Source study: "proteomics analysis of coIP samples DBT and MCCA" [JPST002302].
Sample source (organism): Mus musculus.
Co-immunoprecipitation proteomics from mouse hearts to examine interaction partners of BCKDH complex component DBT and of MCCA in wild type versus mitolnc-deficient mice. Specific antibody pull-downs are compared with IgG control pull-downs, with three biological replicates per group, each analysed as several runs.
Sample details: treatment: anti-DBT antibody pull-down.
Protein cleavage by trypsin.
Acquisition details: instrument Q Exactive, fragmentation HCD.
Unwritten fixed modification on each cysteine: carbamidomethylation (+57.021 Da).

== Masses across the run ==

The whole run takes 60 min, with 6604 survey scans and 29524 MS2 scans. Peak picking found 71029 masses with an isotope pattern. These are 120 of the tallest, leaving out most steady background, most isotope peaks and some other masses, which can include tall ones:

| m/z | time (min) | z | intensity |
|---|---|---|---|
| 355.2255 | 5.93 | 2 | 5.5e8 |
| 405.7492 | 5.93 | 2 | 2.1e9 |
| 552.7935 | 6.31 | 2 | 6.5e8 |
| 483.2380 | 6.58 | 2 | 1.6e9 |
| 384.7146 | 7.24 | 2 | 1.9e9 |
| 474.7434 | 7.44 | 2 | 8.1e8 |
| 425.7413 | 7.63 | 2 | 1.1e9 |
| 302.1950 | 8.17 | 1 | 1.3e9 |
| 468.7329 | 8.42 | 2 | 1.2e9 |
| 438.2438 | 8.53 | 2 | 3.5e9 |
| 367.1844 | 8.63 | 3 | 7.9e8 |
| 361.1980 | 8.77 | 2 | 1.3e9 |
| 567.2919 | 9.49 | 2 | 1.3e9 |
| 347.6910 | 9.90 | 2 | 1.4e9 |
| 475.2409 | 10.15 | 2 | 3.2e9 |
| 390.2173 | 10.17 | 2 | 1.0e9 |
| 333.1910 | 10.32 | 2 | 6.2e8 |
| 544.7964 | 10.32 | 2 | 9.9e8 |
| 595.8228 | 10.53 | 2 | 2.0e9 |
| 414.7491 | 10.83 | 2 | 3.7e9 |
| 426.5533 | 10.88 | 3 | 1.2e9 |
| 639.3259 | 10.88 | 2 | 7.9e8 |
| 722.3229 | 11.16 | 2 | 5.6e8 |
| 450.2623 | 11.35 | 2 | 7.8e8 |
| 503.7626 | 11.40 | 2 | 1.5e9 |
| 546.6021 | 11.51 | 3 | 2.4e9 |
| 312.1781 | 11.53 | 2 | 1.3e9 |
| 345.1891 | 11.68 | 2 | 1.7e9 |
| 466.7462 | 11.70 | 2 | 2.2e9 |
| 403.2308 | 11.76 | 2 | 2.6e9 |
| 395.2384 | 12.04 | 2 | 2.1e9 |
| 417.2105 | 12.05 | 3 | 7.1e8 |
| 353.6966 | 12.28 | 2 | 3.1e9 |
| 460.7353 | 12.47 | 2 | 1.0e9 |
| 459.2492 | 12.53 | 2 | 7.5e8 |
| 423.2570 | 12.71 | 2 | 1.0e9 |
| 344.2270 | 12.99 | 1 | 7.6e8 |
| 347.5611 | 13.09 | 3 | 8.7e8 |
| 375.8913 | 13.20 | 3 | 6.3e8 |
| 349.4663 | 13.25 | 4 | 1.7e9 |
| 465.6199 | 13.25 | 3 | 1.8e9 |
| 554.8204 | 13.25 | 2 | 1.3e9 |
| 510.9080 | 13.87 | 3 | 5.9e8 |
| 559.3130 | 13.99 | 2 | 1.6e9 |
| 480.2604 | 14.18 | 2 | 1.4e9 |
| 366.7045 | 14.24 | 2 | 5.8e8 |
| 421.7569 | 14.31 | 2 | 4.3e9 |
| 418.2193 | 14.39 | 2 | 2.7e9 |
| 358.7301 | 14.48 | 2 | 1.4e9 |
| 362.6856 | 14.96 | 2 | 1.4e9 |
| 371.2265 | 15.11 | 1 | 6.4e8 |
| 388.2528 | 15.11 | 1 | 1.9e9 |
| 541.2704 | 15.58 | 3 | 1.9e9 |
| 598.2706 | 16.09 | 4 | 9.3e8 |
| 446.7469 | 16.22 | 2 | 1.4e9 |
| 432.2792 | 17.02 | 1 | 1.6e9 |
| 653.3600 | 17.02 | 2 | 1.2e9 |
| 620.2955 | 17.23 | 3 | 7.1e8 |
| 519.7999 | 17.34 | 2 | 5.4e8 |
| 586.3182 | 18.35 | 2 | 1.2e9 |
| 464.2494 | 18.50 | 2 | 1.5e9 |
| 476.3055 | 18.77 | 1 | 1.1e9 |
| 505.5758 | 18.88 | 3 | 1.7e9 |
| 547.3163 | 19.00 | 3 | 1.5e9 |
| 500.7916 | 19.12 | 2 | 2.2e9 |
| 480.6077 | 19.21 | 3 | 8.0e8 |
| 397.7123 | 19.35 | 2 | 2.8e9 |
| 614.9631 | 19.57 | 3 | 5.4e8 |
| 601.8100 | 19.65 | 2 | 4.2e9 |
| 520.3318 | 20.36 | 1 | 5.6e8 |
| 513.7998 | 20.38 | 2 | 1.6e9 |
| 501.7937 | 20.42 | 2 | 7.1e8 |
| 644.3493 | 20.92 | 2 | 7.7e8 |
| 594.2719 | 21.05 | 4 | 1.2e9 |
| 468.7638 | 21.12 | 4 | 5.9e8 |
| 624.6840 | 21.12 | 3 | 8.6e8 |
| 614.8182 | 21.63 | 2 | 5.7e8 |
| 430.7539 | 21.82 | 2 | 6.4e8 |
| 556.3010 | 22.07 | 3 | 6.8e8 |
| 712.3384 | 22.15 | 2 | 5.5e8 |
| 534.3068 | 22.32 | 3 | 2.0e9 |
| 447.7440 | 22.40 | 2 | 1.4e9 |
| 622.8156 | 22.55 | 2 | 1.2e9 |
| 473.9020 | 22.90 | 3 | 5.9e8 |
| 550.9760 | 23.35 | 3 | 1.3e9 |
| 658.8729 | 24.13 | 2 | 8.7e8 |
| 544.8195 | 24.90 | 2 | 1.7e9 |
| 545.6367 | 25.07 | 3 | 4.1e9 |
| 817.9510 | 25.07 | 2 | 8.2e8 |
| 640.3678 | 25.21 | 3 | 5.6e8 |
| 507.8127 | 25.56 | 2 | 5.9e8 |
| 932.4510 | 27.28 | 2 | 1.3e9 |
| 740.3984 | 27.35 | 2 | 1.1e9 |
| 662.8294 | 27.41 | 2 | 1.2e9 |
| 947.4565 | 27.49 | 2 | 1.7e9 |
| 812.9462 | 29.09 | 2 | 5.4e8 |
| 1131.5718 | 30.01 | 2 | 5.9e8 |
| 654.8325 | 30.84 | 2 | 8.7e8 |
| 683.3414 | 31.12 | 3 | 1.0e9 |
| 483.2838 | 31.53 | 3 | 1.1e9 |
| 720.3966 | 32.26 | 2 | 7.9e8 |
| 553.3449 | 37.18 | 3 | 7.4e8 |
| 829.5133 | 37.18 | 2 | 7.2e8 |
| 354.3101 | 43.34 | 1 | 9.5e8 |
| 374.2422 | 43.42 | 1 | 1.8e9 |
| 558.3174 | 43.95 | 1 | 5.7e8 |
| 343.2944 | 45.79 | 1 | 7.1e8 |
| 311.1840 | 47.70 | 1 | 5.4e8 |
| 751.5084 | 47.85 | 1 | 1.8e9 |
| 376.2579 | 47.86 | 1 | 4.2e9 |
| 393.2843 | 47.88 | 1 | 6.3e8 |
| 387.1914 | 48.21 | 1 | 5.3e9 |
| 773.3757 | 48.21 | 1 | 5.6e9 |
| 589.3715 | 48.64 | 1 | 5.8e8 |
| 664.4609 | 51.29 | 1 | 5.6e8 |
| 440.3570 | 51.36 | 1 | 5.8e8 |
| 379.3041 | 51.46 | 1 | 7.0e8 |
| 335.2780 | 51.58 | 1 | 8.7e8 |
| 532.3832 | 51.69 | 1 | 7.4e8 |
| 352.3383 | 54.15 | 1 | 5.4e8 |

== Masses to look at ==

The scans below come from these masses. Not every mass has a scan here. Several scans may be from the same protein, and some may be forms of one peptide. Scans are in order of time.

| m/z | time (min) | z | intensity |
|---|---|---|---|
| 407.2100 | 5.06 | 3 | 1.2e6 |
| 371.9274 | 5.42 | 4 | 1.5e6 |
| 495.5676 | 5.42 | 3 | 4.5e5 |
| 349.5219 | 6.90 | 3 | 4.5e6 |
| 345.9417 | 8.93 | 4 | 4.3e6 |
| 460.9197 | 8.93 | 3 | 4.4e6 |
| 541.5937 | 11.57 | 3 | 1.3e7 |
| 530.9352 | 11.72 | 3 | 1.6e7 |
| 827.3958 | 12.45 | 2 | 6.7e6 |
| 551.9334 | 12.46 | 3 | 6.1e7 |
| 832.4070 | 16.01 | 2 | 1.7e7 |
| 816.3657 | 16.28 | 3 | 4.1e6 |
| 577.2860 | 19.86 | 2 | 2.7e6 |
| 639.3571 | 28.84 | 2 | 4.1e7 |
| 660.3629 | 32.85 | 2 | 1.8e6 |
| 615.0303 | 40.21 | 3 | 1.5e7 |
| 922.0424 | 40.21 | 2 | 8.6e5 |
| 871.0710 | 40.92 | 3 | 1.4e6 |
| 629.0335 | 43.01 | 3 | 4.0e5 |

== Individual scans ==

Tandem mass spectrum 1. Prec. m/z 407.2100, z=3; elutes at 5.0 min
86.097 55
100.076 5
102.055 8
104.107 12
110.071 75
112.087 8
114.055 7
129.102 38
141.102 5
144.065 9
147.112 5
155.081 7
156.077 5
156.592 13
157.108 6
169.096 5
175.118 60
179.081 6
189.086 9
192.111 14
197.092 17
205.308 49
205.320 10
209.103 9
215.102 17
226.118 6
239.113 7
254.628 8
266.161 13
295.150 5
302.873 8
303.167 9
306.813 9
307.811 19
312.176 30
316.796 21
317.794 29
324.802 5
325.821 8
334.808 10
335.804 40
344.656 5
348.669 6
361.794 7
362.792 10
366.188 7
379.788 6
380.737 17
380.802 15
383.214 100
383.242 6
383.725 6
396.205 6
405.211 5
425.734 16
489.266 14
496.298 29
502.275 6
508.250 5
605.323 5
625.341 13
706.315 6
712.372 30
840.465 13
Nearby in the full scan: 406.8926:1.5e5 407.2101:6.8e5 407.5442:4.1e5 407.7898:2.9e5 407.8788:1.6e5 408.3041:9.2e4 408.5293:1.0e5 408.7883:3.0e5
Interpreted peaks:
175.12: y1+ +R
312.18: y2+ +H
156.59: y2++
383.21: y3+ +A
192.11: y3++
496.30: y4+ +I
625.34: y5+ +E
712.37: y6+ +S
840.47: y7+ +K
489.27: y8++ +H
508.25: b4+
254.63: b4++
157.11: y1-H2O+
295.15: y2-NH3+
366.19: y3-NH3+
706.32: b6-H2O+
144.07: a1+
215.10: a2+
209.10: int. AH
266.16: int. HK
86.10: Imm-L/I
102.06: Imm-E
110.07: Imm-H
112.09: Imm-R-NH3
Peptide: (ac)-EAHKSEIAHR 0.80 or something else 0.20

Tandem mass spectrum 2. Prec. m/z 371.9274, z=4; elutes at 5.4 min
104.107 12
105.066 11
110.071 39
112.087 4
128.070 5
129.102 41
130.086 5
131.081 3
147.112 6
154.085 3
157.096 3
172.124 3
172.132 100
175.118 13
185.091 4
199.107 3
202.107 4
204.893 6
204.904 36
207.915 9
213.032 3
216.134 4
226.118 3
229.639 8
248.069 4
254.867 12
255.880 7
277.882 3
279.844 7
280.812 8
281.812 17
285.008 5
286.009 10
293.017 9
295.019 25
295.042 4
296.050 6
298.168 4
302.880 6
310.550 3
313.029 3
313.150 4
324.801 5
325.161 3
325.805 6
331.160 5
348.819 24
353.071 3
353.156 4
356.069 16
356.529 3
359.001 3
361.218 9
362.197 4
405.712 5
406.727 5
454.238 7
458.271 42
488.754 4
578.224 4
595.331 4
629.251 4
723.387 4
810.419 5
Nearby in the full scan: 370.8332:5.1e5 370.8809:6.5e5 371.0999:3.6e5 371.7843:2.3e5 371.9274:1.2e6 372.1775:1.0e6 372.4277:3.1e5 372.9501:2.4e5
Interpreted peaks:
175.12: y1+ +R
361.22: y3+ +SV
458.27: y4+ +P
229.64: y4++
595.33: y5+ +H
298.17: y5++
723.39: y7+ +GA
362.20: y7++
810.42: y8+ +S
405.71: y8++
454.24: y9++ +P
248.07: b2+ +SC
578.22: b5+ +SKD
313.15: int. PSGA
331.16: int. SKD
353.16: int. SGAH
110.07: Imm-H
112.09: Imm-R-NH3
Peptide: SCSKDPSGAHPSVR 0.99

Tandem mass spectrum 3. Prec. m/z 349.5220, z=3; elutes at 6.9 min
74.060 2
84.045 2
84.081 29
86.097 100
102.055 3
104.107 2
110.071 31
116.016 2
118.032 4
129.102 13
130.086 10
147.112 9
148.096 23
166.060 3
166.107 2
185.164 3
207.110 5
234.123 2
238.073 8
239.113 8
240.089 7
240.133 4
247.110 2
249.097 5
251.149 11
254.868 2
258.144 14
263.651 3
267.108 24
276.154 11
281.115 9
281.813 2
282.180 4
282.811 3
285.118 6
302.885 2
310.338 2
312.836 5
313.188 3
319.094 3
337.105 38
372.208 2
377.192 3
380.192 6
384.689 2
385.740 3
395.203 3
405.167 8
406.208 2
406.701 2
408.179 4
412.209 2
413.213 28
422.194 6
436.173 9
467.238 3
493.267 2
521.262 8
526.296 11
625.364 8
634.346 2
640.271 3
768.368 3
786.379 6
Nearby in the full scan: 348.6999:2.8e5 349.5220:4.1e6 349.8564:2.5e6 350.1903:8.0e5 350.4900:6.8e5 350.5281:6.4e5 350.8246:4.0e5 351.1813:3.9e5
Interpreted peaks: no assignments
Peptide: no peptide assigned

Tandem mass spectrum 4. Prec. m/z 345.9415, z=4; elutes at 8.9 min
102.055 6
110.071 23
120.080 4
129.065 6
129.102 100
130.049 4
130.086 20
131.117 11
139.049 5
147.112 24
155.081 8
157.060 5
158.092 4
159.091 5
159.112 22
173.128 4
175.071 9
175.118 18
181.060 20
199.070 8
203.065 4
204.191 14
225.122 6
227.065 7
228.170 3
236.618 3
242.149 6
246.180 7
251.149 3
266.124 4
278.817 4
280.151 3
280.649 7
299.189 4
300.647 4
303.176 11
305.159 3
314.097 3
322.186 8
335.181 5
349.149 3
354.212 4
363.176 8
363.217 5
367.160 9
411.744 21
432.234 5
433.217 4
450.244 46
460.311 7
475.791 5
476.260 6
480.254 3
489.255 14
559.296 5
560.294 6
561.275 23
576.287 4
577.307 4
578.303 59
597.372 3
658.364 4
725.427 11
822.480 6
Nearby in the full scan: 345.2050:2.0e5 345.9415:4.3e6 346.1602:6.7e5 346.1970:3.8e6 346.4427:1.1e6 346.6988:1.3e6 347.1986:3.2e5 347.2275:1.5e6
Interpreted peaks:
147.11: y1+ +K
246.18: y2+ +V
460.31: y4+ +LT
597.37: y5+ +H
299.19: y5++
725.43: y7+ +GA
363.22: y7++
822.48: y8+ +P
411.74: y8++
475.79: y9++ +K
129.10: y1-H2O+
130.09: y1-NH3+
228.17: y2-H2O+
354.21: y7-H2O++
227.07: b2-H2O+
314.10: b3-H2O+
102.06: a1+
266.12: int. GAH
322.19: int. AHL
363.18: int. PGAH
476.26: int. PGAHL
577.31: int. PGAHLT
110.07: Imm-H
Peptide: EDSVKPGAHLTVK 0.99

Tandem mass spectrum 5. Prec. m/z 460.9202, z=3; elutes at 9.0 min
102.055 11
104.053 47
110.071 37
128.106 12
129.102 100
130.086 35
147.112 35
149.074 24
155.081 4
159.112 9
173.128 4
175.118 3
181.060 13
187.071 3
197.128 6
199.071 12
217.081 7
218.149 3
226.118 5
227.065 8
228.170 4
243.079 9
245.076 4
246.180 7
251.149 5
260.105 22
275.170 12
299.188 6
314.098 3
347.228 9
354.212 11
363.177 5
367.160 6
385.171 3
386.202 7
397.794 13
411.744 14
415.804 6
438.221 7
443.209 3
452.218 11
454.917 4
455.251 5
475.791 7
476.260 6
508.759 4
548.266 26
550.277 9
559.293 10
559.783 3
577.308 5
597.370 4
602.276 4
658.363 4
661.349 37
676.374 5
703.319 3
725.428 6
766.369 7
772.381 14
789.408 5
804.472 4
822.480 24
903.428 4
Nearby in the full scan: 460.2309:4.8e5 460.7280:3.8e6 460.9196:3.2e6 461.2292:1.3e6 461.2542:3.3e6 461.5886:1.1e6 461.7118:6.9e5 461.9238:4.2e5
The same neutral mass as scan 4, at another charge and at about the same time. Shared peaks include scan 4's y1+, y2+, y5+, y5++, y7+, y8+, y8++ and y9++.
Interpreted peaks:
147.11: y1+ +K
246.18: y2+ +V
347.23: y3+ +T
597.37: y5+ +HL
299.19: y5++
725.43: y7+ +GA
822.48: y8+ +P
411.74: y8++
475.79: y9++ +K
245.08: b2+ +ED
129.10: y1-H2O+
130.09: y1-NH3+
228.17: y2-H2O+
354.21: y7-H2O++
804.47: y8-H2O+
227.07: b2-H2O+
314.10: b3-H2O+
766.37: b8-H2O+
903.43: b9-H2O+
452.22: b9-H2O++
508.76: b10-H2O++
102.06: a1+
217.08: a2+
454.92: p-H2O+++
226.12: int. PGA
363.18: int. PGAH
476.26: int. PGAHL
577.31: int. PGAHLT
110.07: Imm-H
455.25: p-H2O+++ 13C
Peptide: EDSVKPGAHLTVK 0.99

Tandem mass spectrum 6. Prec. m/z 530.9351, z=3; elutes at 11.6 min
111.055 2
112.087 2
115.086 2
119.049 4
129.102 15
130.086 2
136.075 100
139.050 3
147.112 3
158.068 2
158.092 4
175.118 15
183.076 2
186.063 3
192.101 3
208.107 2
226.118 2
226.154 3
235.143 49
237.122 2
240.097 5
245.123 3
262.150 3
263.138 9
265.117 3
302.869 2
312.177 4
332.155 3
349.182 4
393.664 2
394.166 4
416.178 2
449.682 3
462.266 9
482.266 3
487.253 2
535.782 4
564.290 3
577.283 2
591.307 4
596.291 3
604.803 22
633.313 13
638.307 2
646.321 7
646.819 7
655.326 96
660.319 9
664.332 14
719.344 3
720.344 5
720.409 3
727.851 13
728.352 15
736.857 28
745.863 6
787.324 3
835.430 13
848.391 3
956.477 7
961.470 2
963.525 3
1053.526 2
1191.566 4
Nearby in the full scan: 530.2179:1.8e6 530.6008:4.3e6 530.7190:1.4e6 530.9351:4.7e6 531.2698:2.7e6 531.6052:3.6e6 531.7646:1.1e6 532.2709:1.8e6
Interpreted peaks:
147.11: y1+ +K
263.14: y5++
604.80: y12++
482.27: b5+
577.28: b12++
129.10: y1-H2O+
130.09: y1-NH3+
1191.57: y12-NH3+
596.29: y12-NH3++
660.32: y13-H2O++
226.15: a3+
112.09: Imm-R-NH3
136.08: Imm-Y
Peptide: (+26)-IGGEVGRGQDASYAGK 0.30 or something else 0.70

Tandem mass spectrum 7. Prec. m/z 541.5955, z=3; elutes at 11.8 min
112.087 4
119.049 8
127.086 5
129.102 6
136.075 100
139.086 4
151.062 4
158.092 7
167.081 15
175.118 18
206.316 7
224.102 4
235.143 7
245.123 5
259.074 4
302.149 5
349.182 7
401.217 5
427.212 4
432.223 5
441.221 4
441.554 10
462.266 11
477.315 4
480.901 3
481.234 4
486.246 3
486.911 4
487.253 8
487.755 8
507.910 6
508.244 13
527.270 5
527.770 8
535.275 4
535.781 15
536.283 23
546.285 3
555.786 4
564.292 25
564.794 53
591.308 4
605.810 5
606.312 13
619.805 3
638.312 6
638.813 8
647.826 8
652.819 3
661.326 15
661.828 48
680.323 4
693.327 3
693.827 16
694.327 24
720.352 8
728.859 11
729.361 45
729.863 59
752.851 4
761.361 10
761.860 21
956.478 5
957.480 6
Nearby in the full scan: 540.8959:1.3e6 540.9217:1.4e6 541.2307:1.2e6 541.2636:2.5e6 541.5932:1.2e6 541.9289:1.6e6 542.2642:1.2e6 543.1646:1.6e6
Interpreted peaks:
175.12: y1+ +R
349.18: y3+ +SS
462.27: y4+ +L
591.31: y5+ +E
720.35: y6+ +E
487.25: y8++ +PR
535.78: y9++ +P
564.29: y10++ +G
761.86: y13++ +YTM
508.24: y13+++
158.09: y1-NH3+
245.12: y2-NH3+
956.48: y8-NH3+
527.27: y9-NH3++
235.14: a2+
112.09: Imm-R-NH3
136.08: Imm-Y
487.76: y8++ 13C
527.77: y9-NH3++ 13C
536.28: y9++ 13C
564.79: y10++ 13C
957.48: y8-NH3+ 13C
Peptide: VYTMGPPREELSSR with an M+1 precursor 0.40 or something else 0.60

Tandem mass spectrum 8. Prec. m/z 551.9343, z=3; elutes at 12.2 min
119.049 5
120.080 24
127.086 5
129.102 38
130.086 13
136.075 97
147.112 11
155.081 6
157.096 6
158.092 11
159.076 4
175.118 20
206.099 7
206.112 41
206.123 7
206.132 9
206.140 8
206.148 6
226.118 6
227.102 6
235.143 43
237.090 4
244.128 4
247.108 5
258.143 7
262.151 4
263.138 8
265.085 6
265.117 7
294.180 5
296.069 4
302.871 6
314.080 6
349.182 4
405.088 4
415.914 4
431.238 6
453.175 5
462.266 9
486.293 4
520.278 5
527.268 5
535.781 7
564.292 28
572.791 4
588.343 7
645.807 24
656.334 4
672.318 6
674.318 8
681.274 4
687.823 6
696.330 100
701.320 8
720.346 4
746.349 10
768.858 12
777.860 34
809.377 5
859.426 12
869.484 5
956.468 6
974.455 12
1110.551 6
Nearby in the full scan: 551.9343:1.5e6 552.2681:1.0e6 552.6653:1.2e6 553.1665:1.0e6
Interpreted peaks:
175.12: y1+ +R
262.15: y2+ +S
349.18: y3+ +S
462.27: y4+ +L
720.35: y6+ +EE
535.78: y9++ +PPR
564.29: y10++ +G
645.81: y11++ +M(diox)
696.33: y12++ +T
777.86: y13++ +Y
263.14: b2+ +VY
158.09: y1-NH3+
859.43: y7-NH3+
956.47: y8-NH3+
527.27: y9-NH3++
1110.55: y10-NH3+
768.86: y13-H2O++
687.82: b12-H2O++
235.14: a2+
127.09: int. GP-CO
155.08: int. GP
237.09: int. TM(diox)-CO
247.11: int. YT-H2O
265.09: int. TM(diox)
265.12: int. YT
136.08: Imm-Y
Peptide: VYTM(diox)GPPREELSSR 0.90

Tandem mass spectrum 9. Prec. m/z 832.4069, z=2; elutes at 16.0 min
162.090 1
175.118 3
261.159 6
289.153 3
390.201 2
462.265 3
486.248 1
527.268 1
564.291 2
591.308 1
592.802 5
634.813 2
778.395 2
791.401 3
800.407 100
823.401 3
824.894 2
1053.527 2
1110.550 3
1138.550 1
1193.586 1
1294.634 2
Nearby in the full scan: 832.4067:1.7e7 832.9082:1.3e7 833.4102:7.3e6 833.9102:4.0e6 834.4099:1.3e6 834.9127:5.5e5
Interpreted peaks:
175.12: y1+ +R
462.27: y4+ +LSS
591.31: y5+ +E
564.29: y10++
289.15: b2+ +(+26)-VY
390.20: b3+ +T
1053.53: y9-NH3+
527.27: y9-NH3++
1110.55: y10-NH3+
1138.55: b10-CH4SO+
261.16: a2+
800.41: p-CH4SO++
823.40: p-H2O++
Peptide: (+26)-VYTM(ox)GPPREELSSR 0.40 or something else 0.60

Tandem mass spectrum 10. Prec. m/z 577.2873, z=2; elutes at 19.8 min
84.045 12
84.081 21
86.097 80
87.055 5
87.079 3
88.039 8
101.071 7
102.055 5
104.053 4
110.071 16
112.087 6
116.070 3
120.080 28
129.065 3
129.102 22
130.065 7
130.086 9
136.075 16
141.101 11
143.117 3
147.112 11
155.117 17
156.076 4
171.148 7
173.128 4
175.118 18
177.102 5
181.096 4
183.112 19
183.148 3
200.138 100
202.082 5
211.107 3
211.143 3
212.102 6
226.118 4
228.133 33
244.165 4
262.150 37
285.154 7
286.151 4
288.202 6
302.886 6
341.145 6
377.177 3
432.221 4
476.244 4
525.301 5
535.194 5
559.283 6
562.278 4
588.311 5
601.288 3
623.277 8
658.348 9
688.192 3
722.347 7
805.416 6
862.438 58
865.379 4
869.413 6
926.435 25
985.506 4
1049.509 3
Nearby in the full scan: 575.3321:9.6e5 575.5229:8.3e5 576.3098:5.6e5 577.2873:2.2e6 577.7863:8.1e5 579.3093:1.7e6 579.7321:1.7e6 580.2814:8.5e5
Interpreted peaks:
175.12: y1+ +R
262.15: y2+ +S
377.18: y3+ +D
476.24: y4+ +V
623.28: y5+ +M(ox)
722.35: y6+ +V
869.41: y7+ +F
926.44: y8+ +G
228.13: b2+ +NI
285.15: b3+ +G
432.22: b4+ +F
559.28: y5-CH4SO+
658.35: y6-CH4SO+
805.42: y7-CH4SO+
862.44: y8-CH4SO+
211.11: b2-NH3+
87.06: a1+
200.14: a2+
86.10: Imm-L/I
88.04: Imm-D
104.05: Imm-M
112.09: Imm-R-NH3
120.08: Imm-F
Peptide: NIGFVM(ox)VDSR 0.99

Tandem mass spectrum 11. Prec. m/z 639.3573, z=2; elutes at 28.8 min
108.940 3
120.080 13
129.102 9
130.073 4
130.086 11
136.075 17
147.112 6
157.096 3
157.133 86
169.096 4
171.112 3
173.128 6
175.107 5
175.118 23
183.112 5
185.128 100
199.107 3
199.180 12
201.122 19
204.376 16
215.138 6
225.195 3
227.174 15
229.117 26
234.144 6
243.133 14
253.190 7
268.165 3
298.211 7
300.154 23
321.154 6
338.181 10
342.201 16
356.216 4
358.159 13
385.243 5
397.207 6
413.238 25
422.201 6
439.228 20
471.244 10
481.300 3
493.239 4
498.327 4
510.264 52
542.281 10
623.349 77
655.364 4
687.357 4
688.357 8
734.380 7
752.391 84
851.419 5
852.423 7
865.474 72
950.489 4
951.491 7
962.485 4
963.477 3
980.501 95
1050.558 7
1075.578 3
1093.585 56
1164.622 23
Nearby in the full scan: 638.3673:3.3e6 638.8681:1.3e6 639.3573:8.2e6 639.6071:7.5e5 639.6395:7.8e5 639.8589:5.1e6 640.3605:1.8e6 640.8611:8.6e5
Interpreted peaks:
175.12: y1+ +R
338.18: y2+ +Y
439.23: y3+ +T
510.26: y4+ +A
623.35: y5+ +I
752.39: y6+ +E
865.47: y7+ +I
980.50: y8+ +D
1093.59: y9+ +L
1164.62: y10+ +A
185.13: b2+ +LA
298.21: b3+ +L
413.24: b4+ +D
655.36: b6+ +IE
321.15: y2-NH3+
422.20: y3-NH3+
493.24: y4-NH3+
734.38: y6-H2O+
962.49: y8-H2O+
963.48: y8-NH3+
1075.58: y9-H2O+
157.13: a2+
385.24: a4+
201.12: int. LD-CO
215.14: int. IE-CO
229.12: int. LD
243.13: int. IE
300.15: int. ALD
342.20: int. LDI
356.22: int. IEI
358.16: int. DIE
471.24: int. LDIE
136.08: Imm-Y
Peptide: LALDIEIATYR 0.50 or LALDLEIATYR 0.50
I/L variants: identical fragment masses.

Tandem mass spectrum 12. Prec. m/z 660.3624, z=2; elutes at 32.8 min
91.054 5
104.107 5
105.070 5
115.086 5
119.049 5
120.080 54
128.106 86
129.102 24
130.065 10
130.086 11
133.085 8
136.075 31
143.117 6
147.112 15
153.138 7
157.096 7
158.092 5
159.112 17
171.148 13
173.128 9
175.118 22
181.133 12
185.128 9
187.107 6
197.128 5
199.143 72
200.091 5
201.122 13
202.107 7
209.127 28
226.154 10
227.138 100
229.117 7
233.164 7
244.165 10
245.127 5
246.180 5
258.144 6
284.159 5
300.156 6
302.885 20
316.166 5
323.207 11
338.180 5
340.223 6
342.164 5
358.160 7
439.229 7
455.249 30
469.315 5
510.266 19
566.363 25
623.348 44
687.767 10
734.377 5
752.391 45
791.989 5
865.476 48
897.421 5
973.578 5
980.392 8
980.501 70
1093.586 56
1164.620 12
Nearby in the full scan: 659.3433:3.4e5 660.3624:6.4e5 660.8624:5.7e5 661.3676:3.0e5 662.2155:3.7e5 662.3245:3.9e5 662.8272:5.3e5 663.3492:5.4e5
Interpreted peaks:
175.12: y1+ +R
338.18: y2+ +Y
439.23: y3+ +T
510.27: y4+ +A
623.35: y5+ +I
752.39: y6+ +E
865.48: y7+ +I
980.50: y8+ +D
1093.59: y9+ +L
1164.62: y10+ +A
227.14: b2+ +(ac)-LA
340.22: b3+ +L
455.25: b4+ +D
158.09: y1-NH3+
734.38: y6-H2O+
209.13: b2-H2O+
128.11: a1+
199.14: a2+
185.13: int. AL
201.12: int. LD-CO
229.12: int. LD
300.16: int. ALD
358.16: int. DIE
136.08: Imm-Y
Peptide: (ac)-LALDIEIATYR 0.45 or (ac)-LALDLEIATYR 0.45 or something else 0.10
I/L variants: identical fragment masses.

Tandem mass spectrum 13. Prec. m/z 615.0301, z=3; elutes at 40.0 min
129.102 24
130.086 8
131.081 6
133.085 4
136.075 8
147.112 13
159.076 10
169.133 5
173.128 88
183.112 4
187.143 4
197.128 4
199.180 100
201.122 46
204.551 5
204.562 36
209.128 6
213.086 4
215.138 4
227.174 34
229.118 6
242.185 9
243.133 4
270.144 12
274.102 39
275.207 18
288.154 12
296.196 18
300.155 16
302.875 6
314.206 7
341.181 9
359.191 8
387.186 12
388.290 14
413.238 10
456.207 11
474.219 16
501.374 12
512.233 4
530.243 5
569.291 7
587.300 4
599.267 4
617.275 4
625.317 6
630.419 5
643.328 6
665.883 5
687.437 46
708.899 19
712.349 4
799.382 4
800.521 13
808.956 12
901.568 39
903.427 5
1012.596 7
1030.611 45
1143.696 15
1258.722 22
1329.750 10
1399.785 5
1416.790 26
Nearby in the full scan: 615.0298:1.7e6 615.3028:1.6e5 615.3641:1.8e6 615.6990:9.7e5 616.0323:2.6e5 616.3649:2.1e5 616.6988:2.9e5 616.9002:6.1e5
Interpreted peaks:
147.11: y1+ +K
275.21: y2+ +K
388.29: y3+ +L
501.37: y4+ +I
630.42: y5+ +E
687.44: y6+ +G
800.52: y7+ +I
901.57: y8+ +T
1030.61: y9+ +E
1143.70: y10+ +I
1258.72: y11+ +D
1329.75: y12+ +A
1416.79: y13+ +S
708.90: y13++
808.96: y15++ +SI
227.17: b2+ +IL
314.21: b3+ +S
129.10: y1-H2O+
130.09: y1-NH3+
1012.60: y9-H2O+
296.20: b3-H2O+
199.18: a2+
131.08: int. SA-CO
159.08: int. SA
173.13: int. LS-CO
183.11: int. LS-H2O
187.14: int. TI-CO
197.13: int. TI-H2O
201.12: int. LS
215.14: int. TI
229.12: int. DI
242.19: int. LK
243.13: int. IE
270.14: int. SIS-H2O
274.10: int. SAD
288.15: int. SIS
300.16: int. ADI
359.19: int. SISA
387.19: int. ISAD
413.24: int. IGEI
Peptide: ILSISADIETIGEILKK 0.99

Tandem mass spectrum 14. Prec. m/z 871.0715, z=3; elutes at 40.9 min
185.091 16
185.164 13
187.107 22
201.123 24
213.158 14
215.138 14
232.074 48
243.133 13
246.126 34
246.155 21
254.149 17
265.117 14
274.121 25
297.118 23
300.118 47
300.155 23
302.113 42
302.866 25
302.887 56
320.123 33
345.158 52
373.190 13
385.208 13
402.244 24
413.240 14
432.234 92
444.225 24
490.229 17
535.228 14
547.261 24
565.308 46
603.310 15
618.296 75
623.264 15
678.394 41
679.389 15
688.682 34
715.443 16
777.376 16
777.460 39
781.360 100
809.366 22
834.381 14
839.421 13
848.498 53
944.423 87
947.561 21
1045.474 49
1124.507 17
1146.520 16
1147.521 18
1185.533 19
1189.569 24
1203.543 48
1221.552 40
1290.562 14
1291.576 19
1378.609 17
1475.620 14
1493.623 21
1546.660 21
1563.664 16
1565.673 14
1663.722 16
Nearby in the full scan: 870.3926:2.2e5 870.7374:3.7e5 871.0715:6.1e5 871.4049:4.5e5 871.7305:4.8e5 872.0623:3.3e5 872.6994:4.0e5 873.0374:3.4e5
Interpreted peaks:
246.13: y4++
809.37: y8+
1147.52: y21++
1185.53: b10+
944.42: b17++
187.11: a2+
Peptide: DVTRKDSGYYSLTAENSSGSDTQK with an M+2 precursor 0.40 or something else 0.60

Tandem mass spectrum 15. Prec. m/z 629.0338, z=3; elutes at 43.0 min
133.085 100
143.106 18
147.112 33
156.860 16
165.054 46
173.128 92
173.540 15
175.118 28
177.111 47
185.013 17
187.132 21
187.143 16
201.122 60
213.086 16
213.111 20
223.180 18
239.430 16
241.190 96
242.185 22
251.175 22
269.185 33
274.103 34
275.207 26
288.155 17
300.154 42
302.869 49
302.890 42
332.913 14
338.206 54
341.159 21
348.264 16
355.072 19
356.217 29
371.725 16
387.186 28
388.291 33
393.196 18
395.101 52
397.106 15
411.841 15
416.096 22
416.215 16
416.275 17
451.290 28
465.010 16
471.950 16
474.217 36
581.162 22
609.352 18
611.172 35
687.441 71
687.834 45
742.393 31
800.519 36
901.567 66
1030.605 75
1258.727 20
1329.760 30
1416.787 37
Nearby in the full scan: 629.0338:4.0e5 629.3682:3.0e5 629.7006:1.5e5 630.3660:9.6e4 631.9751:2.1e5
Compared with scan 13, the neutral mass is about 42.01 Da heavier. Shared peaks include that scan's y3+, y6+, y7+, y8+, y9+, y11+, y12+ and y13+. Shifted by that mass: scan 13's b2+ to 269.19, b3+ to 356.22.
Interpreted peaks:
147.11: y1+ +K
275.21: y2+ +K
388.29: y3+ +L
687.44: y6+ +GEI
800.52: y7+ +I
901.57: y8+ +T
451.29: y8++
1030.61: y9+ +E
1258.73: y11+ +DI
1329.76: y12+ +A
1416.79: y13+ +S
269.19: b2+ +(ac)-IL
356.22: b3+ +S
742.39: b7+
251.18: b2-H2O+
338.21: b3-H2O+
609.35: b6-H2O+
241.19: a2+
274.10: int. SAD
288.16: int. SIS
300.15: int. ADI
387.19: int. ISAD
Peptide: (ac)-ILSISADIETIGEILKK 0.85 or something else 0.15

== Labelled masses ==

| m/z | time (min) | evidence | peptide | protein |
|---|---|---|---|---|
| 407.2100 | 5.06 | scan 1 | (ac)-EAHKSEIAHR (uncertain) | Alb, if the peptide is right |
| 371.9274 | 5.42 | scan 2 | SCSKDPSGAHPSVR | Khdrbs1 |
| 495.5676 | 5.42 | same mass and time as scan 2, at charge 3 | SCSKDPSGAHPSVR | Khdrbs1 |
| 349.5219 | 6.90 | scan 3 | unknown | - |
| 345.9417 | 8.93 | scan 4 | EDSVKPGAHLTVK | Hnrnpa3 |
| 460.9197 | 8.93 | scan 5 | EDSVKPGAHLTVK | Hnrnpa3 |
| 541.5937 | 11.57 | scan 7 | VYTMGPPREELSSR with an M+1 precursor (only a guess) | - |
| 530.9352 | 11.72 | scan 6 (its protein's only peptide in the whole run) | (+26)-IGGEVGRGQDASYAGK (only a guess) | Nyap2, if the peptide is right (rests on one peptide) |
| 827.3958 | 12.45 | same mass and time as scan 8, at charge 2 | VYTM(diox)GPPREELSSR | - |
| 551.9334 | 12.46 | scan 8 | VYTM(diox)GPPREELSSR | - |
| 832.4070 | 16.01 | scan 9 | (+26)-VYTM(ox)GPPREELSSR (only a guess) | - |
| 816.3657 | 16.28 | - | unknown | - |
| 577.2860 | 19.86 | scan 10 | NIGFVM(ox)VDSR | Casq2 |
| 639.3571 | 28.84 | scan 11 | LALDIEIATYR (I or L uncertain) | KRT1 of Homo sapiens (or a close relative), a contaminant |
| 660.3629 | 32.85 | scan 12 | (ac)-LALDIEIATYR (I or L uncertain) | KRT1 of Homo sapiens (or a close relative), a contaminant |
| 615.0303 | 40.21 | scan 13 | ILSISADIETIGEILKK | Hnrnpk |
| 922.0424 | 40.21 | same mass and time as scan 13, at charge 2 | ILSISADIETIGEILKK | Hnrnpk |
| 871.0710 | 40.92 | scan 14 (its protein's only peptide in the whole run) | DVTRKDSGYYSLTAENSSGSDTQK with an M+2 precursor (only a guess) | Ttn, if the peptide is right (rests on one peptide) |
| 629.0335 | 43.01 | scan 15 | (ac)-ILSISADIETIGEILKK | Hnrnpk |